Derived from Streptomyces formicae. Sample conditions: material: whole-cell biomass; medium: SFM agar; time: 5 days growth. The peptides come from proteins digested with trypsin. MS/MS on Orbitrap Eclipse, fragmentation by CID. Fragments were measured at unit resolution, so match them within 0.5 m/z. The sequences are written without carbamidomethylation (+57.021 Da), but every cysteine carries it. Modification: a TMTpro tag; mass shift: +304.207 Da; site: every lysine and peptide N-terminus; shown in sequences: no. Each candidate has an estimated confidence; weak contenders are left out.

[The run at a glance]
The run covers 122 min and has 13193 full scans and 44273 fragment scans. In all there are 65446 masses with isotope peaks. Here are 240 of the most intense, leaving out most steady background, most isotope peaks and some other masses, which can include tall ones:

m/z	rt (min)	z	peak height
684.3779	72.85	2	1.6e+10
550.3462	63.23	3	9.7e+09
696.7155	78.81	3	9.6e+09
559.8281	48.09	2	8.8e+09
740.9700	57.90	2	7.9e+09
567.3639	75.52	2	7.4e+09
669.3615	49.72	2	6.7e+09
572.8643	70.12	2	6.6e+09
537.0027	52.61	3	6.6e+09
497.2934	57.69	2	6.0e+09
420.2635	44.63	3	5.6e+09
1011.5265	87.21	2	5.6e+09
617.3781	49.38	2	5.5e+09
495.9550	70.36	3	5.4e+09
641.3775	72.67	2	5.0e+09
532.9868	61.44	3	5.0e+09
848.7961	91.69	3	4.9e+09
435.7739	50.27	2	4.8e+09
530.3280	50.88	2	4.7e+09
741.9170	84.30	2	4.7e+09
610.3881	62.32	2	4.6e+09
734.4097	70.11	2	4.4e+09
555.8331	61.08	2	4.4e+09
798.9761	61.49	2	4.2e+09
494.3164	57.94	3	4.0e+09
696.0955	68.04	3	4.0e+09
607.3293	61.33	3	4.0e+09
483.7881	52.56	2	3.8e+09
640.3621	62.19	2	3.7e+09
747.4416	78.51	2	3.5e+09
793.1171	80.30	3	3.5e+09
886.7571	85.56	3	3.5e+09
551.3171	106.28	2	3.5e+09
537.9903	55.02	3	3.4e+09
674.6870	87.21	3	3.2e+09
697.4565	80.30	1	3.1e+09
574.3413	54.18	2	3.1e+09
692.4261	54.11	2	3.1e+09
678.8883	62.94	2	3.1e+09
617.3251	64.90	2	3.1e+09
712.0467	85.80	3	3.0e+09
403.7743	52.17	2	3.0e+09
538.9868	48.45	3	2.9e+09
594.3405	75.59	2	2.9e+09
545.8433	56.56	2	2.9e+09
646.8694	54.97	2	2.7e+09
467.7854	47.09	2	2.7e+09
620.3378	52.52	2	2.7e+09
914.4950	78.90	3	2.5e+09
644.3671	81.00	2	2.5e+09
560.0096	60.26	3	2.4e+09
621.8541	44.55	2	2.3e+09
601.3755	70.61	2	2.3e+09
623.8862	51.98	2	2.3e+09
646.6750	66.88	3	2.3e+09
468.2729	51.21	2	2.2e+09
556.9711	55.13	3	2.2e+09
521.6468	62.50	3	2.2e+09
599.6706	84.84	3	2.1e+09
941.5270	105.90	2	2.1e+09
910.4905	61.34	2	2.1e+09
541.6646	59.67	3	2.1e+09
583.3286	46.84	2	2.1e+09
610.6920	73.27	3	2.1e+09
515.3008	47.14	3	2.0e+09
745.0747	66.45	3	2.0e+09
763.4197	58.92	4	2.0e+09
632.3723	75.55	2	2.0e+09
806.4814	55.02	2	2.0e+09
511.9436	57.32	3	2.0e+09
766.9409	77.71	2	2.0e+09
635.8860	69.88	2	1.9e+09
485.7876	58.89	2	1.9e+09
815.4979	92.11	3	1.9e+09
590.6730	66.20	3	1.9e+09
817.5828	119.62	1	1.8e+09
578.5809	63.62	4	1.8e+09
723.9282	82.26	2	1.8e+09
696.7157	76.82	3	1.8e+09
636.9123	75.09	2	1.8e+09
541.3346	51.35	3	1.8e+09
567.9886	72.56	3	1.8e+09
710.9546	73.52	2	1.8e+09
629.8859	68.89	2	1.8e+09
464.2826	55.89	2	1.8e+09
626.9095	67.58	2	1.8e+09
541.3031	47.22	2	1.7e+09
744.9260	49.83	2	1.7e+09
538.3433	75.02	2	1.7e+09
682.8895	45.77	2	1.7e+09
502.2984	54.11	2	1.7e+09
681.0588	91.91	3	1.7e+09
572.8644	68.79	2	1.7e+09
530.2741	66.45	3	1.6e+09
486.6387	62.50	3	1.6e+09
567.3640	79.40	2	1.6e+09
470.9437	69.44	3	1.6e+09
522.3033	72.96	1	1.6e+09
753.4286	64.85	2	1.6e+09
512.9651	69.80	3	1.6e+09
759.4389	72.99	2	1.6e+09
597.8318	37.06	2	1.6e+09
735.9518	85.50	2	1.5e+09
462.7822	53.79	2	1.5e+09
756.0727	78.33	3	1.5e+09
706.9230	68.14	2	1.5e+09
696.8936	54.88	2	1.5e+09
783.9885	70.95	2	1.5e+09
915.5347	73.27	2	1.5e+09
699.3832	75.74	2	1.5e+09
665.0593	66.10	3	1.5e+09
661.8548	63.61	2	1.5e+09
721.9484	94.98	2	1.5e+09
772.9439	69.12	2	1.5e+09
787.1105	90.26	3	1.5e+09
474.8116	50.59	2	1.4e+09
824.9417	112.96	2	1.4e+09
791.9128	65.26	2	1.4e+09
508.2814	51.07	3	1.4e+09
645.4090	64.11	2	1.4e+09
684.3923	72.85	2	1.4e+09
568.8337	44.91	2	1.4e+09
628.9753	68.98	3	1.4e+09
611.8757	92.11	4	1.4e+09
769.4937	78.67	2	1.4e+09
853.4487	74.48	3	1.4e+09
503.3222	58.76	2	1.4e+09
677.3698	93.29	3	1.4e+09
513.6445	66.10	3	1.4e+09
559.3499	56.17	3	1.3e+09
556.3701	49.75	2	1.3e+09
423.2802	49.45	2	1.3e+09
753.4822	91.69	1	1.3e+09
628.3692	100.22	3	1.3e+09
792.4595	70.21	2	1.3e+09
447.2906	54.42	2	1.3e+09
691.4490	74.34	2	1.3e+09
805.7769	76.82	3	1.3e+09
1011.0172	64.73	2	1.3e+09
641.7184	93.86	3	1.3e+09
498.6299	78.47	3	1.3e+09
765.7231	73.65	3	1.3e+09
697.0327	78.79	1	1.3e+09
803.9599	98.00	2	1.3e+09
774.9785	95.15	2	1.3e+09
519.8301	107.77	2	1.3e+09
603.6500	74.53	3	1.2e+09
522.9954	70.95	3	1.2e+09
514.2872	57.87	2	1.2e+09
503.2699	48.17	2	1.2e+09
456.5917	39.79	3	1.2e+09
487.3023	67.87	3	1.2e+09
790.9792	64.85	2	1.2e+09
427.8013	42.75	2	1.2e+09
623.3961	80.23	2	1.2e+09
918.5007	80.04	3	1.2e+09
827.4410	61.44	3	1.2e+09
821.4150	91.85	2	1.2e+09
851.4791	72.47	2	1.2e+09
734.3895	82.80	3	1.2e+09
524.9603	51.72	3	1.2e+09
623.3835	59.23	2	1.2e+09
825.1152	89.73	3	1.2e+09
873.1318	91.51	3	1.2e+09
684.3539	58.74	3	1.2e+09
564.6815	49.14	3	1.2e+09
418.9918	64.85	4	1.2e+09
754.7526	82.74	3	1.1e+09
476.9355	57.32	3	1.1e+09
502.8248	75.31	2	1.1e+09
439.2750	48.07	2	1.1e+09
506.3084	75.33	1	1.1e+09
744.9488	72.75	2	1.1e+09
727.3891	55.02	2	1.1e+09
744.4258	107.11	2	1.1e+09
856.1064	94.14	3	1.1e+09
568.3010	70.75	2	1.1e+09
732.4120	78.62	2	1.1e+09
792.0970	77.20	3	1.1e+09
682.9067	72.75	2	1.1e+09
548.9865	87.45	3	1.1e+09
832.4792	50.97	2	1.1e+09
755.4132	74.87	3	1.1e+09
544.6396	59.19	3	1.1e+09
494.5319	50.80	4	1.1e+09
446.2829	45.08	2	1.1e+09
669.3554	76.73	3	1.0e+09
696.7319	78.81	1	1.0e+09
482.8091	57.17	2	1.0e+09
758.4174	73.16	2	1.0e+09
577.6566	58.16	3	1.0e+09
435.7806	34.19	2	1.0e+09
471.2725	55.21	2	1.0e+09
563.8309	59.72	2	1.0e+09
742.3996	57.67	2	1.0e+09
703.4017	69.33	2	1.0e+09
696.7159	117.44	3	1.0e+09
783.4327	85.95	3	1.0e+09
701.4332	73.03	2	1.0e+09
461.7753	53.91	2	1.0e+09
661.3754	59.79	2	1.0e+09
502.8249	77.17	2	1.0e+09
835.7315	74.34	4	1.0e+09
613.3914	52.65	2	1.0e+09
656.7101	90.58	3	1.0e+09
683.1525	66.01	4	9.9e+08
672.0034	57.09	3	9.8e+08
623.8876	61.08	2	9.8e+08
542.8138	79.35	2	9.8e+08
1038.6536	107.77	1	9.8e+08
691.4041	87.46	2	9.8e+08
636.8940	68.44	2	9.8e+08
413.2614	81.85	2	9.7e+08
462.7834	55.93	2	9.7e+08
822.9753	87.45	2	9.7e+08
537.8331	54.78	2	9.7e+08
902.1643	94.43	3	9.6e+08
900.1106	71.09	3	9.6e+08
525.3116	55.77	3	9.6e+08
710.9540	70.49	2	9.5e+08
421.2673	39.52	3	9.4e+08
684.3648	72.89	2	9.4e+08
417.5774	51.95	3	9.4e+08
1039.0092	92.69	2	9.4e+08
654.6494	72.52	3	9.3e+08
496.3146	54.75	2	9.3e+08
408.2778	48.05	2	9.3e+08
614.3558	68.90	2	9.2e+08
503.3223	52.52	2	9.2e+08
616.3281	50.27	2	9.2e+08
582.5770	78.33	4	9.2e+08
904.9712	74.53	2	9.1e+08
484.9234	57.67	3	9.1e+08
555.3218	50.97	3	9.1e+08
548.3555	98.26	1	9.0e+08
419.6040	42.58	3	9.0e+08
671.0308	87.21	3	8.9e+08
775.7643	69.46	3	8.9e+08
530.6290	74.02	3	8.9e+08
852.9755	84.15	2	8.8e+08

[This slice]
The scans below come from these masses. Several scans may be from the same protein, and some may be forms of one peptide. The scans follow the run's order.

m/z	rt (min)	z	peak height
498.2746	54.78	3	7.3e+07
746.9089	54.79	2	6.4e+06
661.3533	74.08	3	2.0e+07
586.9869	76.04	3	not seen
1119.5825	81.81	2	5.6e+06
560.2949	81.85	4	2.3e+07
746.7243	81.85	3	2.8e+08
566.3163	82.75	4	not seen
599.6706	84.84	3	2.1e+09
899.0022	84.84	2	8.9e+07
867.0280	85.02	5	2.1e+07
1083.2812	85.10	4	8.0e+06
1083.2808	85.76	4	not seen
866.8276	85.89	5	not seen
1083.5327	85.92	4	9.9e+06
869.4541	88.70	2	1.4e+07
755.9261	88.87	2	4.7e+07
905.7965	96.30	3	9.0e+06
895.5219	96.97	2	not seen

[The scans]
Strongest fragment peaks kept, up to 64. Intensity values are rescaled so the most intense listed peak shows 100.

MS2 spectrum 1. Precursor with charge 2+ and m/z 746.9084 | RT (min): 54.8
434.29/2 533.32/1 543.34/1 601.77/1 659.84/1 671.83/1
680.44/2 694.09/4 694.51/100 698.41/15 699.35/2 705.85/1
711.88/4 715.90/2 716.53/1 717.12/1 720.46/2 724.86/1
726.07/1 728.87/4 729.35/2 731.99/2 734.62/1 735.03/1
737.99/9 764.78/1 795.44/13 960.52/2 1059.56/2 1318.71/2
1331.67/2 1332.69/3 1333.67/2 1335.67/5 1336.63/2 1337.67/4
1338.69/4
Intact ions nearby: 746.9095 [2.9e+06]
Labelled peaks: 698.41 y6, 1059.56 y9 +VFD, 434.29 b1 +E, 795.44 b4 +VFD, 1318.71 b9, 737.99 precursor-H2O 2+, 699.35 y6 M+1
ID: EVFDHTSVVR (prob. 99%)
Protein: phospholipase C (KY5_5660, A0A291QGJ5)

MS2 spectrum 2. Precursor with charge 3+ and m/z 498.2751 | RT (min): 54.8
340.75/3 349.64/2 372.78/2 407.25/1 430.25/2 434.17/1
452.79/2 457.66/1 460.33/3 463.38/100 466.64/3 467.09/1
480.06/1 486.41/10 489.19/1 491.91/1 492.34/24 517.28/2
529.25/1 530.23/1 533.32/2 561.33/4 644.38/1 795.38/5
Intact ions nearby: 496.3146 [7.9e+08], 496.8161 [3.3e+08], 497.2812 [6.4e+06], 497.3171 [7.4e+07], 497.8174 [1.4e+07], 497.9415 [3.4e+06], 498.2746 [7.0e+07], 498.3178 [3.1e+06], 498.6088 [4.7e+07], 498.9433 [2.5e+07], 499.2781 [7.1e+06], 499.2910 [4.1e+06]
Labelled peaks: 460.33 y4, 561.33 y5 +T, 349.64 y6 2+ +H, 795.38 b4, 466.64 b5 2+ +H, 517.28 b6 2+ +T, 492.34 precursor-H2O 3+
ID: EVFDHTSVVR (prob. 99%)
Protein: phospholipase C (KY5_5660, A0A291QGJ5)

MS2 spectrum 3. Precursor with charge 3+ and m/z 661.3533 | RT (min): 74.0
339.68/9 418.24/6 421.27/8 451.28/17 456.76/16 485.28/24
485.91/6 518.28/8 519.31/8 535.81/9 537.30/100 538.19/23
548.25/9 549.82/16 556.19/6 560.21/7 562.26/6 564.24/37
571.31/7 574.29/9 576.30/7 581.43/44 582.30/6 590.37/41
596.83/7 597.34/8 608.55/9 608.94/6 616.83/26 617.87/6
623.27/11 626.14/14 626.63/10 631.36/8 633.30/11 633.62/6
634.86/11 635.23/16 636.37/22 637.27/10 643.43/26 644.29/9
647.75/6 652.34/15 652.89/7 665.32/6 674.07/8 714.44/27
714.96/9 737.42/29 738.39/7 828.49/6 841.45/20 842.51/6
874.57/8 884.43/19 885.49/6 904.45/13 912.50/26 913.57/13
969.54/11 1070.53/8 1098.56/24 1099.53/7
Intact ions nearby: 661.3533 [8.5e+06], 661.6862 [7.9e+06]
Labelled peaks: 537.30 y4, 636.37 y5 +V, 737.42 y6 +T, 884.43 y7 +F, 1070.53 y9 +GE, 535.81 y9 2+, 571.31 y10 2+ +A, 652.89 y11 2+ +Y, 418.24 b1 +L, 581.43 b2 +Y, 841.45 b4 +PY, 912.50 b5 +A, 969.54 b6 +G, 1098.56 b7 +E, 549.82 b7 2+, 623.27 b8 2+ +F, 674.07 b9 2+ +T, 904.45 b13 2+, 562.26 y10-H2O 2+, 714.44 b10-H2O 2+, 538.19 y4 M+1, 582.30 b2 M+1, 637.27 y5 M+1, 738.39 y6 M+1, 842.51 b4 M+1, 885.49 y7 M+1, 913.57 b5 M+1, 1099.53 b7 M+1
ID: LYPYAGEFTVPQHR (prob. 99%)
Protein: phospholipase C (KY5_5660, A0A291QGJ5)

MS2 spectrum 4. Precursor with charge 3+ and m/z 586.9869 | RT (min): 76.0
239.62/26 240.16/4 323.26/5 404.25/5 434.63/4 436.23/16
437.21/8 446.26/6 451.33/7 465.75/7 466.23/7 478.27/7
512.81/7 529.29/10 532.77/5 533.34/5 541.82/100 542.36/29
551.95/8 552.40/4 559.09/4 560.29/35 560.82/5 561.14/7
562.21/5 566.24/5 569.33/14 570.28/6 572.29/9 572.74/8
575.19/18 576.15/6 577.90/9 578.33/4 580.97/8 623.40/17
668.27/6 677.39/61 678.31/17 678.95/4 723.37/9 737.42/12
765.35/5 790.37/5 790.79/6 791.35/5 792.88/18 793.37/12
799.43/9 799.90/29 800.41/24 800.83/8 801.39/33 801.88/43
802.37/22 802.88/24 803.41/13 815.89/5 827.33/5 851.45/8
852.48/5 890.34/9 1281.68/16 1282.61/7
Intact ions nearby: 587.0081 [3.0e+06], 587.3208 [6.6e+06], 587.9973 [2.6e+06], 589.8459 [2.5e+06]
Labelled peaks: 478.27 y3 +FRR, 239.62 y3 2+, 434.63 y7 2+, 541.82 y9 2+ +LT, 404.25 b1 +V, 677.39 b4 +TGD, 790.37 b5 +L, 446.26 b6 2+ +T, 1281.68 b10, 792.88 b12 2+ +FR, 723.37 y5-NH3, 851.45 y7-NH3, 465.75 b7-H2O 2+, 580.97 precursor-H2O 3+, 852.48 y7-NH3 M+1, 1282.61 b10 M+1
ID: VTGDLTGAFDFRR (prob. 99%)
Protein: phospholipase C (KY5_5660, A0A291QGJ5)

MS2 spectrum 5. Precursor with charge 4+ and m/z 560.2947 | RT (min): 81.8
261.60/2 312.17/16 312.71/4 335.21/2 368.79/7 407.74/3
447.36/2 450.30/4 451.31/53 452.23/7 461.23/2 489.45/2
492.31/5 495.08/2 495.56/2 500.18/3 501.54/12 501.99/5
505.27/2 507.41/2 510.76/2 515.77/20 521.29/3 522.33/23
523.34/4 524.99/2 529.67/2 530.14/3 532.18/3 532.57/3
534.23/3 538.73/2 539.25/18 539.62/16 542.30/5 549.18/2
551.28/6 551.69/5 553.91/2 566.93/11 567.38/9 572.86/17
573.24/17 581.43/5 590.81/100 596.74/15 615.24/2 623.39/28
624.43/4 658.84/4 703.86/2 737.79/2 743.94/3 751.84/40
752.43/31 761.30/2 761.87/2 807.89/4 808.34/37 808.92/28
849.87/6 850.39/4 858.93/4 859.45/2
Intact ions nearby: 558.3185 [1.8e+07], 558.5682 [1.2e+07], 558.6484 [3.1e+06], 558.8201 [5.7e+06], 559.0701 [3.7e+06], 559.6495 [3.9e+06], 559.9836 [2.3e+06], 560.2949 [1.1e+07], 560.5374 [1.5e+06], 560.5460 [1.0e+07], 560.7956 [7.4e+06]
Labelled peaks: 451.31 y1 +K, 522.33 y2 +A, 623.39 y3 +T, 312.17 y3 2+, 572.86 b7 2+, 658.84 b9 2+ +DG, 751.84 b10 2+ +W, 808.34 b11 2+ +I, 858.93 b12 2+ +T, 452.23 y1 M+1, 523.34 y2 M+1, 624.43 y3 M+1
ID: AWHDGWSDGWITAK (prob. 99%)
Protein: phospholipase C (KY5_5660, A0A291QGJ5)

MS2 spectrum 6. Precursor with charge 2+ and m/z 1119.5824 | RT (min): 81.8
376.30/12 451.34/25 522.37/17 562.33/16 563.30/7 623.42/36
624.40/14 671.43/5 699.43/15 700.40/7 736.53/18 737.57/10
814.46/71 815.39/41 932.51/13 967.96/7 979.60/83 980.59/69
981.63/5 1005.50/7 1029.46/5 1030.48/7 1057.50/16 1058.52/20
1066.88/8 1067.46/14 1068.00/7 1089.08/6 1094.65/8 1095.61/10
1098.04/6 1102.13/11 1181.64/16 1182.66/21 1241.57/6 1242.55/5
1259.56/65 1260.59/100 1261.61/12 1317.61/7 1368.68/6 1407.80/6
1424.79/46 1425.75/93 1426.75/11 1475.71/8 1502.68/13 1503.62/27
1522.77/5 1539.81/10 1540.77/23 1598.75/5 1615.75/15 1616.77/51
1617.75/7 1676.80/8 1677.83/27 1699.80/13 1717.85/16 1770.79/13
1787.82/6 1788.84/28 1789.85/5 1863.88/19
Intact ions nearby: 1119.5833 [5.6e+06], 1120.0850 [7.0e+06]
Same neutral mass as scan 5, in a different charge state and at about the same time. Recurring here: scan 5's y1, y2 and y3.
Labelled peaks: 451.34 y1 +K, 522.37 y2 +A, 623.42 y3 +T, 736.53 y4 +I, 979.60 y6 +GW, 1094.65 y7 +D, 1181.64 y8 +S, 1424.79 y10 +GW, 1539.81 y11 +D, 1676.80 y12 +H, 376.30 b1 +A, 562.33 b2 +W, 699.43 b3 +H, 814.46 b4 +D, 1057.50 b6 +GW, 1259.56 b8 +SD, 1502.68 b10 +GW, 1615.75 b11 +I, 1787.82 b13 +TA, 1407.80 y10-NH3, 1522.77 y11-NH3, 1241.57 b8-H2O, 1598.75 b11-NH3, 1699.80 b12-NH3, 671.43 a3, 1029.46 a6, 563.30 b2 M+1, 624.40 y3 M+1, 700.40 b3 M+1, 737.57 y4 M+1, 815.39 b4 M+1, 1242.55 b8-H2O M+1
ID: AWHDGWSDGWITAK (prob. 99%)
Protein: phospholipase C (KY5_5660, A0A291QGJ5)

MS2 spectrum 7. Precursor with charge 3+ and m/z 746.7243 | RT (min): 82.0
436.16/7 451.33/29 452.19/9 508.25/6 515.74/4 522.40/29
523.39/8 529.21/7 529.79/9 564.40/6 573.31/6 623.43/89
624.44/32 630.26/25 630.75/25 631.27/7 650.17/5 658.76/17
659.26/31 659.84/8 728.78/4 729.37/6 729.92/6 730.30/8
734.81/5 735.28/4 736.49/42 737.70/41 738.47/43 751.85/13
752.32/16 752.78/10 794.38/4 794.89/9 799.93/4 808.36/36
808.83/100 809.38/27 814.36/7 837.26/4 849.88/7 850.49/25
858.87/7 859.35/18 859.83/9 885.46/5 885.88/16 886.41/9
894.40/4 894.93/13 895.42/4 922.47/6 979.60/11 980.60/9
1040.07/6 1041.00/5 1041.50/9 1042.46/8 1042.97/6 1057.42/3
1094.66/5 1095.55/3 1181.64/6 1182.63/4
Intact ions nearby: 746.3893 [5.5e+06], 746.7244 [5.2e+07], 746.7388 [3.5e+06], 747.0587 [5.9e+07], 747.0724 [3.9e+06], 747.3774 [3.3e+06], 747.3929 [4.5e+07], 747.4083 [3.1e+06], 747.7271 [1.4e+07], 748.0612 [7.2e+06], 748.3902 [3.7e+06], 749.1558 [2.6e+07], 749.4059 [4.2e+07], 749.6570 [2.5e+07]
Same neutral mass as scan 6, in a different charge state and at about the same time. Recurring here: that scan's b4, y1, y2, y3, y4, y6, y7 and y8.
Labelled peaks: 451.33 y1 +K, 522.40 y2 +A, 623.43 y3 +T, 736.49 y4 +I, 979.60 y6 +GW, 1094.66 y7 +D, 1181.64 y8 +S, 814.36 b4, 630.26 b8 2+, 659.26 b9 2+ +G, 752.32 b10 2+ +W, 808.83 b11 2+ +I, 859.35 b12 2+ +T, 894.40 b13 2+ +A, 885.46 b13-H2O 2+, 452.19 y1 M+1, 523.39 y2 M+1, 624.44 y3 M+1, 1095.55 y7 M+1, 1182.63 y8 M+1
ID: AWHDGWSDGWITAK (prob. 99%)
Protein: phospholipase C (KY5_5660, A0A291QGJ5)

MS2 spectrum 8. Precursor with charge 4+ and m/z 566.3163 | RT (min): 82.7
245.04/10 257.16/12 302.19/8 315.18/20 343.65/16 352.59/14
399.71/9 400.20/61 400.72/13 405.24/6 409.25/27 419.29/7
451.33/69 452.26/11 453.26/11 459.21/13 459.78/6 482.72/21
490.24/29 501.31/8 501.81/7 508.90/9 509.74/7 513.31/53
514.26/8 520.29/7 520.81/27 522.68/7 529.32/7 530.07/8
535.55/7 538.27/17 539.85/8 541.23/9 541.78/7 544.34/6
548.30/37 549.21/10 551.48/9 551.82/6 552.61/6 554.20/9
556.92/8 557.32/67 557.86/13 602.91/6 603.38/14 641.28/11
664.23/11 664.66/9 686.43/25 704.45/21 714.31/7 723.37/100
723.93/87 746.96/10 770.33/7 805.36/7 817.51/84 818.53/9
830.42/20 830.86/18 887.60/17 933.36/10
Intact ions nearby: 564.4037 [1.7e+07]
Labelled peaks: 513.31 y5, 257.16 y5 2+, 641.28 y6 +Q, 770.33 y7 +E, 459.21 y8 2+ +F, 508.90 y9 2+ +V, 602.91 y11 2+ +TS, 723.37 y14 2+ +PSG, 830.42 y16 2+ +TL, 419.29 b1 +N, 490.24 b2 +A, 603.38 b3 +I, 704.45 b4 +T, 817.51 b5 +L, 746.96 b12 2+, 686.43 b4-H2O, 514.26 y5 M+1, 818.53 b5 M+1
ID: NAITLPSGTSVFEQPAGLR (prob. 99%)
Protein: phospholipase C (KY5_5660, A0A291QGJ5)

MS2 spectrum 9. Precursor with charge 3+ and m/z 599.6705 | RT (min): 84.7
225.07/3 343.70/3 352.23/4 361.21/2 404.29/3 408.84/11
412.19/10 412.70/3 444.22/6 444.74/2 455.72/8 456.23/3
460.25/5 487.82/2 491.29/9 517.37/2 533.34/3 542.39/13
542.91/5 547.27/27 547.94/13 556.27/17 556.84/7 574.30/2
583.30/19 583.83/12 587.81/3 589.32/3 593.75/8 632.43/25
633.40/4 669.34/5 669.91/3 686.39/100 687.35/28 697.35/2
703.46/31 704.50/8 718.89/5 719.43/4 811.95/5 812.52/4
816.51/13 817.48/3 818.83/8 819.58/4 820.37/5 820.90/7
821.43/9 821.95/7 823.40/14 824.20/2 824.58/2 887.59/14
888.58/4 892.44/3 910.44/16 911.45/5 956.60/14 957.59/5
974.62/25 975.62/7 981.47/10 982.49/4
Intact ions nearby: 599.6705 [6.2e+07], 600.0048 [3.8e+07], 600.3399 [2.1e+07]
Labelled peaks: 361.21 y2 +WR, 460.25 y3 +V, 589.32 y4 +E, 686.39 y5 +P, 823.40 y6 +H, 412.19 y6 2+, 910.44 y7 +S, 455.72 y7 2+, 981.47 y8 +A, 491.29 y8 2+, 547.94 y9 2+ +L, 583.30 y10 2+ +A, 404.29 b1 +V, 517.37 b2 +L, 632.43 b3 +D, 703.46 b4 +A, 816.51 b5 +L, 408.84 b5 2+, 887.59 b6 +A, 974.62 b7 +S, 556.27 b8 2+ +H, 718.89 b11 2+ +PEV, 811.95 b12 2+ +W, 892.44 y7-H2O, 956.60 b7-H2O, 633.40 b3 M+1, 687.35 y5 M+1, 704.50 b4 M+1, 817.48 b5 M+1, 888.58 b6 M+1, 911.45 y7 M+1, 957.59 b7-H2O M+1, 975.62 b7 M+1, 982.49 y8 M+1
ID: VLDALASHPEVWR (prob. 99%)
Protein: phospholipase C (KY5_5660, A0A291QGJ5)

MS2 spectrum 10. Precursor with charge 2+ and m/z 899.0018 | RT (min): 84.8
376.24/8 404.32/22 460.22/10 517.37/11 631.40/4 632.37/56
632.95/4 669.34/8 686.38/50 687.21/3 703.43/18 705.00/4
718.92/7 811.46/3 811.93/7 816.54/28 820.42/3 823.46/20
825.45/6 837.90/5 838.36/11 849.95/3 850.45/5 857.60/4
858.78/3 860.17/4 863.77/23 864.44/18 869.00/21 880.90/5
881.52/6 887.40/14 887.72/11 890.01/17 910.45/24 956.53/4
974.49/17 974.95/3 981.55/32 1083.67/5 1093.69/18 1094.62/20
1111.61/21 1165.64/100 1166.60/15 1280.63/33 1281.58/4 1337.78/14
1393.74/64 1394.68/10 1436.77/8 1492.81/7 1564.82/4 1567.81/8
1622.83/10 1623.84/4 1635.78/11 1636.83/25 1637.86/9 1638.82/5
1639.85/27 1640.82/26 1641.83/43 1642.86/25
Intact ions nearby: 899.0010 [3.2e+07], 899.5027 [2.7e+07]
The same neutral mass as scan 9, in a different charge state and at about the same time. The peaks in common include scan 9's b7, b11 2+, b12 2+, y3, y5, y6, y7 and y8.
Labelled peaks: 460.22 y3 +VWR, 686.38 y5 +PE, 823.46 y6 +H, 910.45 y7 +S, 981.55 y8 +A, 1094.62 y9 +L, 1165.64 y10 +A, 1280.63 y11 +D, 1393.74 y12 +L, 404.32 b1 +V, 517.37 b2 +L, 632.37 b3 +D, 703.43 b4 +A, 816.54 b5 +L, 974.49 b7 +AS, 1111.61 b8 +H, 1337.78 b10 +PE, 1436.77 b11 +V, 718.92 b11 2+, 1622.83 b12 +W, 811.93 b12 2+, 956.53 b7-H2O, 1093.69 b8-H2O, 376.24 a1, 1083.67 a8, 669.34 y5-NH3 or b10 2+, 890.01 precursor-H2O 2+, 687.21 y5 M+1, 1166.60 y10 M+1, 1281.58 y11 M+1, 1394.68 y12 M+1, 1623.84 b12 M+1
ID: VLDALASHPEVWR (prob. 99%)
Protein: phospholipase C (KY5_5660, A0A291QGJ5)

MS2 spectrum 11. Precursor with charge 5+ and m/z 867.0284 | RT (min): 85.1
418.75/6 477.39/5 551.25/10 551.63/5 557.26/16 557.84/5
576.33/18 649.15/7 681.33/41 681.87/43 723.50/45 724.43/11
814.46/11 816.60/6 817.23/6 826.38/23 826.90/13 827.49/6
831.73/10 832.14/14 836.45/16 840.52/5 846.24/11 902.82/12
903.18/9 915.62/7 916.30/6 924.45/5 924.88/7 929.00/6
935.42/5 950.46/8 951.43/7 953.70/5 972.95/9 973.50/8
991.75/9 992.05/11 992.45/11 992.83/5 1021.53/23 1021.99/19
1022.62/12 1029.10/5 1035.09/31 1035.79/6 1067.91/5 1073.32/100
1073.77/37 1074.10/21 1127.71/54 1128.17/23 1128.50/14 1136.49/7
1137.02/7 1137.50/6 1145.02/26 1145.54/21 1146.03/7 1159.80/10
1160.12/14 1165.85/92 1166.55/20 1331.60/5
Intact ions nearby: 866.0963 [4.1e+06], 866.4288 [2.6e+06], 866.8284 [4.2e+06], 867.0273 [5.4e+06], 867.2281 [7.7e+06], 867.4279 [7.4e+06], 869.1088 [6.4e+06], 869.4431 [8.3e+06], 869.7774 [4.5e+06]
Labelled peaks: 826.38 y12 2+, 924.45 y14 2+ +PV, 972.95 y15 2+ +P, 1021.53 y16 2+ +P, 681.33 y16 3+, 992.05 y24 3+, 1035.09 y25 3+ +E, 1073.32 y26 3+ +D, 1127.71 y27 3+ +Y, 1165.85 y28 3+ +N, 477.39 b2 +TA, 576.33 b3 +V, 723.50 b4 +F, 836.45 b5 +I, 950.46 b6 +N, 1145.02 b17 2+, 724.43 b4 M+1
ID: TAVFINYDENDGFFDHVPPPVPGTESAEDKEER as its M+1 isotope (prob. 90%)
Protein: phospholipase C (KY5_5660, A0A291QGJ5)

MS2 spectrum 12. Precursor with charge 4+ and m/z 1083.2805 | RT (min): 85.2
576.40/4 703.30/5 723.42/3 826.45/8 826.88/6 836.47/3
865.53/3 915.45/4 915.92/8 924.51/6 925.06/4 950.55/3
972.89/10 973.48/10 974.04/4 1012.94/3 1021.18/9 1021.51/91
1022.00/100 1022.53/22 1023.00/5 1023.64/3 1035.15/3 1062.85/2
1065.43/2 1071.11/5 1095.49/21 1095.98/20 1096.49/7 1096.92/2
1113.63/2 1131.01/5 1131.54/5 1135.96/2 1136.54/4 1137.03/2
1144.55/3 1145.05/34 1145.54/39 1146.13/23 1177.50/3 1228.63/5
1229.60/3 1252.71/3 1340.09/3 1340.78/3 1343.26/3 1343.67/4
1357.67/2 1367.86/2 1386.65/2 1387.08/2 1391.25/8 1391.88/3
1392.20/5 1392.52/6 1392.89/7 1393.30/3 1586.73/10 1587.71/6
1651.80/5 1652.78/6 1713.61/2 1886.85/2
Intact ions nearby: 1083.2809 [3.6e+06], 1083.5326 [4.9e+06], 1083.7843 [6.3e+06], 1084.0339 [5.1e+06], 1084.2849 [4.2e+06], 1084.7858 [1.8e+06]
Labelled peaks: 865.53 y4, 1651.80 y12, 826.45 y12 2+, 924.51 y14 2+ +PV, 973.48 y15 2+ +P, 1022.00 y16 2+ +P, 1071.11 y17 2+ +V, 576.40 b3 +TAV, 723.42 b4 +F, 836.47 b5 +I, 950.55 b6 +N, 1113.63 b7 +Y, 1228.63 b8 +D, 1357.67 b9 +E, 1586.73 b11 +ND, 1095.98 b16 2+, 1145.54 b17 2+ +V, 1340.09 b21 2+, 1229.60 b8 M+1, 1587.71 b11 M+1, 1652.78 y12 M+1
ID: TAVFINYDENDGFFDHVPPPVPGTESAEDKEER (prob. 90%)
Protein: phospholipase C (KY5_5660, A0A291QGJ5)

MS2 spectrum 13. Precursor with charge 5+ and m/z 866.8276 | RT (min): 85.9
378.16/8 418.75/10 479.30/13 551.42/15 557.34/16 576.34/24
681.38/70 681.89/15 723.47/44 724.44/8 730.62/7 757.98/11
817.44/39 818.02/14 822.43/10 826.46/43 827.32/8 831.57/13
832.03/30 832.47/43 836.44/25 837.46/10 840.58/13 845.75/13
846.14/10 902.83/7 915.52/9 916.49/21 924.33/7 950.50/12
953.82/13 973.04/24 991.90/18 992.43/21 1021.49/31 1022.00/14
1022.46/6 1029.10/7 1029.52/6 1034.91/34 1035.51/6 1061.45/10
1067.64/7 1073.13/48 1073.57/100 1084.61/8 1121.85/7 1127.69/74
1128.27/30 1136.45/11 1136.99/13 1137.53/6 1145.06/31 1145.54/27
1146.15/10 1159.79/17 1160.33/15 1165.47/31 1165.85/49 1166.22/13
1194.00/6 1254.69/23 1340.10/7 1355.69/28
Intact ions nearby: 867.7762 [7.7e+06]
The same neutral mass as scan 12, in a different charge state. The peaks in common include that scan's b4, b5, b6, b17 2+, b21 2+, y12 2+, y14 2+ and y15 2+.
Labelled peaks: 826.46 y12 2+, 924.33 y14 2+ +PV, 973.04 y15 2+ +P, 1021.49 y16 2+ +P, 681.38 y16 3+, 991.90 y24 3+, 1034.91 y25 3+ +E, 1073.57 y26 3+ +D, 1127.69 y27 3+ +Y, 1165.85 y28 3+ +N, 576.34 b3 +TAV, 723.47 b4 +F, 836.44 b5 +I, 950.50 b6 +N, 1145.06 b17 2+, 1194.00 b18 2+ +P, 1340.10 b21 2+ +PPV, 378.16 a1, 724.44 b4 M+1, 837.46 b5 M+1
ID: TAVFINYDENDGFFDHVPPPVPGTESAEDKEER (prob. 90%)
Protein: phospholipase C (KY5_5660, A0A291QGJ5)

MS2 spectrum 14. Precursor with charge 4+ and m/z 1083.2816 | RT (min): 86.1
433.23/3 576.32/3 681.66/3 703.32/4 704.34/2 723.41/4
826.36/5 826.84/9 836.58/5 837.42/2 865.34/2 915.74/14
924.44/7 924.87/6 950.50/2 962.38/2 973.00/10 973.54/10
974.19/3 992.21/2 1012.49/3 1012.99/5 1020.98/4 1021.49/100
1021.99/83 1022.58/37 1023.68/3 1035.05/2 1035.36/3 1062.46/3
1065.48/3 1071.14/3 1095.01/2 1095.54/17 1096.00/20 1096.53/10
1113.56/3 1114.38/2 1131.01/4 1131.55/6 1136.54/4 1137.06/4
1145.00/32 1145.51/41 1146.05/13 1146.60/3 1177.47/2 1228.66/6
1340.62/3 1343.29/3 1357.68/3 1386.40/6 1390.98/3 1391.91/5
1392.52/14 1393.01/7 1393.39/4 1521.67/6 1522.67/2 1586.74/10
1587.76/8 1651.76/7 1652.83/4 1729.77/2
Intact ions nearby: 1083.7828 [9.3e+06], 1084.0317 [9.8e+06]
The same neutral mass as scan 13, at another charge and at about the same time. The peaks in common include that scan's b4, b5, b6, b17 2+, y12 2+, y14 2+, y15 2+ and y16 2+.
Labelled peaks: 433.23 y3 +EER, 1651.76 y12, 826.84 y12 2+, 924.44 y14 2+ +PV, 973.00 y15 2+ +P, 1021.49 y16 2+ +P, 1071.14 y17 2+ +V, 915.74 y22 3+, 576.32 b3 +TAV, 723.41 b4 +F, 836.58 b5 +I, 950.50 b6 +N, 1113.56 b7 +Y, 1228.66 b8 +D, 1357.68 b9 +E, 1586.74 b11 +ND, 1096.00 b16 2+, 1145.51 b17 2+ +V, 837.42 b5 M+1, 1114.38 b7 M+1, 1587.76 b11 M+1, 1652.83 y12 M+1
ID: TAVFINYDENDGFFDHVPPPVPGTESAEDKEER (prob. 99%)
Protein: phospholipase C (KY5_5660, A0A291QGJ5)

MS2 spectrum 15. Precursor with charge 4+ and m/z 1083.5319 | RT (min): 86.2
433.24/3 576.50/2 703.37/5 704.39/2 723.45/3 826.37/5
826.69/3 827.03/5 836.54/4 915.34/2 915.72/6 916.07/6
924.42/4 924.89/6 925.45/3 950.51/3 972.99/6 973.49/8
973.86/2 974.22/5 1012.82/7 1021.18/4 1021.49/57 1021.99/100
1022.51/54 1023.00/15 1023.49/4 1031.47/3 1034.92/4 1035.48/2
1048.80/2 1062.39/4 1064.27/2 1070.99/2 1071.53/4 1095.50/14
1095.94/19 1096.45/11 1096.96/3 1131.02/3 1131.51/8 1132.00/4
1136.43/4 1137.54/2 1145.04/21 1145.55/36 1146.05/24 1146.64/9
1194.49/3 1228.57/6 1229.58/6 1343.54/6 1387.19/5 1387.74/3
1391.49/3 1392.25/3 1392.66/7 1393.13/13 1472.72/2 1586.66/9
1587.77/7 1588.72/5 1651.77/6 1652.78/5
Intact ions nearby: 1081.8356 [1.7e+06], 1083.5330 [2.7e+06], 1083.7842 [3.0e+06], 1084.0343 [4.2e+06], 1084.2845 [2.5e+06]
Labelled peaks: 1651.77 y12, 826.37 y12 2+, 924.42 y14 2+ +PV, 1021.99 y16 2+ +PP, 1070.99 y17 2+ +V, 576.50 b3 +TAV, 723.45 b4 +F, 836.54 b5 +I, 950.51 b6 +N, 1228.57 b8 +YD, 1586.66 b11 +END, 1095.94 b16 2+, 1145.04 b17 2+ +V, 1229.58 b8 M+1, 1587.77 b11 M+1, 1652.78 y12 M+1
ID: TAVFINYDENDGFFDHVPPPVPGTESAEDKEER as its M+1 isotope (prob. 65%) or TAVFINYDEN[Deamidated]DGFFDHVPPPVPGTESAEDKEER (prob. 20%)
Deamidation and a 13C precursor both add about 1 Da.
Protein: phospholipase C (KY5_5660, A0A291QGJ5)

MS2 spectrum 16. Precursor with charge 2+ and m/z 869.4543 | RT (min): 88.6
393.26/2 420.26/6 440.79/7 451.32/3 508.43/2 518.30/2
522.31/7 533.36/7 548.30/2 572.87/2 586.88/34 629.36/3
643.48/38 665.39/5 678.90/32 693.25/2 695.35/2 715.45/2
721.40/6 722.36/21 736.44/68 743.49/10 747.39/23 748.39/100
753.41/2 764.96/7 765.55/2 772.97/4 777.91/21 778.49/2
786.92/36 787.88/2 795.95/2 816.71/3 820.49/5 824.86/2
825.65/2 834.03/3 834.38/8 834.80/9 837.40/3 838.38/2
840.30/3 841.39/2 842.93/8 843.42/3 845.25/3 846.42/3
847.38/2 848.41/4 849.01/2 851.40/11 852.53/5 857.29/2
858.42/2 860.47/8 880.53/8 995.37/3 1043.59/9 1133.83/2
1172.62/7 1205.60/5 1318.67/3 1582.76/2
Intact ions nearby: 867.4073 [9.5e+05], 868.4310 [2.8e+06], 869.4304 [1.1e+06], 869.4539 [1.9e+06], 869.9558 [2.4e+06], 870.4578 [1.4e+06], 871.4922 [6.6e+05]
Labelled peaks: 858.42 y7, 995.37 y8 +H, 1205.60 y10 +PL, 1318.67 y11 +I, 420.26 b1 +D, 533.36 b2 +I, 743.49 b4 +PL, 880.53 b5 +H, 1043.59 b6 +Y, 522.31 b6 2+, 1172.62 b7 +E, 586.88 b7 2+, 643.48 b8 2+ +L, 678.90 b9 2+ +A, 736.44 b10 2+ +D, 786.92 b11 2+ +T, 548.30 y5-H2O, 840.30 y7-H2O, 777.91 b11-H2O 2+, 860.47 precursor-H2O 2+
ID: DIPLHYELADTF (prob. 99%)
Protein: phospholipase C (KY5_5660, A0A291QGJ5)

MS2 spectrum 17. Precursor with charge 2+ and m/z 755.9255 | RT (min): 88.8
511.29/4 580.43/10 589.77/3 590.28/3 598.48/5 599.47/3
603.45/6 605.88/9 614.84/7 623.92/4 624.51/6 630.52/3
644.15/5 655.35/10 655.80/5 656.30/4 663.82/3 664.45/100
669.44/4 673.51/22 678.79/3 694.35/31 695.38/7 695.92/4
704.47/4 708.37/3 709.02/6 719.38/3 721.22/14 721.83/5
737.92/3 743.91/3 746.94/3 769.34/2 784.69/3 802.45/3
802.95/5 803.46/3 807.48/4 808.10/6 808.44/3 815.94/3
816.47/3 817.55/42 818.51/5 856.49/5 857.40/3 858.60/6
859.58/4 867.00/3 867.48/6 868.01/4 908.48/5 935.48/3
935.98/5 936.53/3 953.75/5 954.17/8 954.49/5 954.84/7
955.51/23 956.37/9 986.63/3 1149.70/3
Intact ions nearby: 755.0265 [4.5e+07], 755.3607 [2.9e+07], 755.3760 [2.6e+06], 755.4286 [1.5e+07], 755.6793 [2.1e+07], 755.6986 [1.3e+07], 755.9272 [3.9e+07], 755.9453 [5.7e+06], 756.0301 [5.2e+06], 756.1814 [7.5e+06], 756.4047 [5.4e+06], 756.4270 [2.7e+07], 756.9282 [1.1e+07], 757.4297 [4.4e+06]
Against scan 8, the neutral mass is about 751.40 Da lighter. Recurring here: scan 8's b3, b4 and b5.
Labelled peaks: 694.35 y7, 807.48 y8 +L, 908.48 y9 +T, 603.45 b3 +NAI, 704.47 b4 +T, 817.55 b5 +L, 695.38 y7 M+1, 818.51 b5 M+1
ID: NAITLPSGTSVF (prob. 50%)
Protein: phospholipase C (KY5_5660, A0A291QGJ5), if the peptide is right

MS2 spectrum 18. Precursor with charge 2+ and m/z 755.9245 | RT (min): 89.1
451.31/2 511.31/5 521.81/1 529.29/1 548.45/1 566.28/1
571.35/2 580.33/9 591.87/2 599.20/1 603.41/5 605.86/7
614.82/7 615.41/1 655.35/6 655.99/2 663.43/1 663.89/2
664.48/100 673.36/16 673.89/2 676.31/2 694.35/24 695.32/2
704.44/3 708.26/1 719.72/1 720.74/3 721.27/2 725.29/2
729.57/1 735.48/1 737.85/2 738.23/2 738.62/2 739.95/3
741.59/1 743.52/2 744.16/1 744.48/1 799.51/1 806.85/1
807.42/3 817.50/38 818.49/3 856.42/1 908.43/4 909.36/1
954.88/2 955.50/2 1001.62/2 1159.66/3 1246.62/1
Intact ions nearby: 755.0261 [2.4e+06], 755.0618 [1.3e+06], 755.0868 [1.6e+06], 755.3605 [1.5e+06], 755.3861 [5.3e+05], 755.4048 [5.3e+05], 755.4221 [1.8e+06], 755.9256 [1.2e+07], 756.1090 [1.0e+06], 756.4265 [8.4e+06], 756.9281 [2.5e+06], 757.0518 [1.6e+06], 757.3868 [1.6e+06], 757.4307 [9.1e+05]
Compared with scan 8, this peptide measures about 751.40 Da lighter. Shared peaks include that scan's b3, b4 and b5.
Labelled peaks: 694.35 y7, 807.42 y8 +L, 908.43 y9 +T, 603.41 b3 +NAI, 704.44 b4 +T, 817.50 b5 +L, 1001.62 b7 +PS, 1159.66 b9 +GT, 695.32 y7 M+1, 818.49 b5 M+1, 909.36 y9 M+1
ID: NAITLPSGTSVF (prob. 99%)
Protein: phospholipase C (KY5_5660, A0A291QGJ5)

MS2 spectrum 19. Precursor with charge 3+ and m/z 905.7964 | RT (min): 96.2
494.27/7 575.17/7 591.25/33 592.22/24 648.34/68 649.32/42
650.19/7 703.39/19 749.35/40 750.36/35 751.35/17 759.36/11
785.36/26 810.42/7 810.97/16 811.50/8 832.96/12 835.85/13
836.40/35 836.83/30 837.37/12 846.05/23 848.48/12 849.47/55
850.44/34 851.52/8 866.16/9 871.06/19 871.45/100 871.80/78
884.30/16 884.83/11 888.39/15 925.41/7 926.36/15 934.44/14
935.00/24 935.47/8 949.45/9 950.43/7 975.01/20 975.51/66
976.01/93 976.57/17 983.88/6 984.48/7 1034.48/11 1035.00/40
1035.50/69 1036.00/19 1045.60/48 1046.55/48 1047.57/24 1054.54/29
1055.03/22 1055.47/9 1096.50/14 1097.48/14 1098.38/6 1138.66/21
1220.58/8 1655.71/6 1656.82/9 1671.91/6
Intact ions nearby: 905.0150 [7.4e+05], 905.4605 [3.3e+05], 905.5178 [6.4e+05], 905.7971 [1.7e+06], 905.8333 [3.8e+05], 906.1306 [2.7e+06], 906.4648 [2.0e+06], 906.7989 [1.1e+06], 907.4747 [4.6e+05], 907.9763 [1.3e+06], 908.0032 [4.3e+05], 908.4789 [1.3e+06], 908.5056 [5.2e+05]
Labelled peaks: 494.27 y4, 591.25 y5 +P, 648.34 y6 +G, 749.35 y7 +T, 848.48 y8 +V, 949.45 y9 +T, 1096.50 y10 +F, 835.85 y16 2+, 849.47 b5, 1045.60 b7 +PV, 810.42 b13 2+, 884.30 b14 2+ +F, 984.48 b16 2+ +TV, 1035.00 b17 2+ +T, 934.44 b15 2+ or y18 2+, 1054.54 b18-H2O 2+ or b18-NH3 2+, 850.44 b5 M+1
ID: GTWTVPVPGDAYAFTVTGPN[Deamidated]GFR (prob. 95%)
Protein: phospholipase C (KY5_5660, A0A291QGJ5)

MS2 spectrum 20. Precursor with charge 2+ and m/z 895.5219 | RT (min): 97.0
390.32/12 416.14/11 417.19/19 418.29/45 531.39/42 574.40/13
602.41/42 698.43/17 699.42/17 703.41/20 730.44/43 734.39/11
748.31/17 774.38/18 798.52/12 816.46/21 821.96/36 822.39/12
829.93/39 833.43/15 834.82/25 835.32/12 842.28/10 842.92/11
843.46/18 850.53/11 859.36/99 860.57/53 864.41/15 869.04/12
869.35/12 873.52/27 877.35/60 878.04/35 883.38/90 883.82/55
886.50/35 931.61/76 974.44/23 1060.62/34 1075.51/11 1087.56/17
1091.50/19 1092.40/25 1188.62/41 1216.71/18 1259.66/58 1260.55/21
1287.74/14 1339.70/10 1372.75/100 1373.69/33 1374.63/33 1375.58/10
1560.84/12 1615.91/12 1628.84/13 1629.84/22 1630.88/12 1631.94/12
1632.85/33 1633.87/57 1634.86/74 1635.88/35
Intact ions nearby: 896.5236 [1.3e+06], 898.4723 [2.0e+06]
Labelled peaks: 730.44 y7, 859.36 y8 +E, 974.44 y9 +D, 1087.56 y10 +L, 1188.62 y11 +T, 1259.66 y12 +A, 1372.75 y13 +L, 418.29 b1 +L, 531.39 b2 +L, 602.41 b3 +A, 703.41 b4 +T, 816.46 b5 +L, 931.61 b6 +D, 1060.62 b7 +E, 1216.71 b9 +GV, 1287.74 b10 +A, 1615.91 b13 +TLN, 798.52 b5-H2O, 390.32 a1, 574.40 a3 or y5, 886.50 precursor-H2O 2+, 1260.55 y12 M+1, 1373.69 y13 M+1
ID: LLATLDEGVATLNR (prob. 99%)
Protein: phospholipase C (KY5_5660, A0A291QGJ5)

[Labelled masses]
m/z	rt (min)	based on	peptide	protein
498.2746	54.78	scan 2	EVFDHTSVVR	phospholipase C (A0A291QGJ5)
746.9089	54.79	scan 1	EVFDHTSVVR	phospholipase C (A0A291QGJ5)
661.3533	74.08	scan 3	LYPYAGEFTVPQHR	phospholipase C (A0A291QGJ5)
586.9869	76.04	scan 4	VTGDLTGAFDFRR	phospholipase C (A0A291QGJ5)
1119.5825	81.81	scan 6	AWHDGWSDGWITAK	phospholipase C (A0A291QGJ5)
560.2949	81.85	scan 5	AWHDGWSDGWITAK	phospholipase C (A0A291QGJ5)
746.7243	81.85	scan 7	AWHDGWSDGWITAK	phospholipase C (A0A291QGJ5)
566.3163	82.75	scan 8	NAITLPSGTSVFEQPAGLR	phospholipase C (A0A291QGJ5)
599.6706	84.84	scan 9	VLDALASHPEVWR	phospholipase C (A0A291QGJ5)
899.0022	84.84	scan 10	VLDALASHPEVWR	phospholipase C (A0A291QGJ5)
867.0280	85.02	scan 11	TAVFINYDENDGFFDHVPPPVPGTESAEDKEER as its M+1 isotope	phospholipase C (A0A291QGJ5)
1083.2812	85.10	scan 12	TAVFINYDENDGFFDHVPPPVPGTESAEDKEER	phospholipase C (A0A291QGJ5)
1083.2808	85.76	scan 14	TAVFINYDENDGFFDHVPPPVPGTESAEDKEER	phospholipase C (A0A291QGJ5)
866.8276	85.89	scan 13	TAVFINYDENDGFFDHVPPPVPGTESAEDKEER	phospholipase C (A0A291QGJ5)
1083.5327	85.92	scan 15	TAVFINYDENDGFFDHVPPPVPGTESAEDKEER as its M+1 isotope (uncertain)	phospholipase C (A0A291QGJ5)
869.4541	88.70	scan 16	DIPLHYELADTF	phospholipase C (A0A291QGJ5)
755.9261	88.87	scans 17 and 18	NAITLPSGTSVF	phospholipase C (A0A291QGJ5)
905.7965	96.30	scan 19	GTWTVPVPGDAYAFTVTGPN[Deamidated]GFR	phospholipase C (A0A291QGJ5)
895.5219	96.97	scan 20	LLATLDEGVATLNR	phospholipase C (A0A291QGJ5)

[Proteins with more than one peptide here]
- Scans 1, 2, 3, 4, 5, 6, 7, 8, 9, 10, 11, 12, 13, 14, 15, 16, 18, 19 and 20: 11 peptides of phospholipase C (KY5_5660, A0A291QGJ5). These scans cover residues 82-100, 134-147, 159-170, 290-303, 365-377, 379-411, 440-449, 469-481, 556-569 and 575-597 of its 712 residues. Scan 17 may belong here too.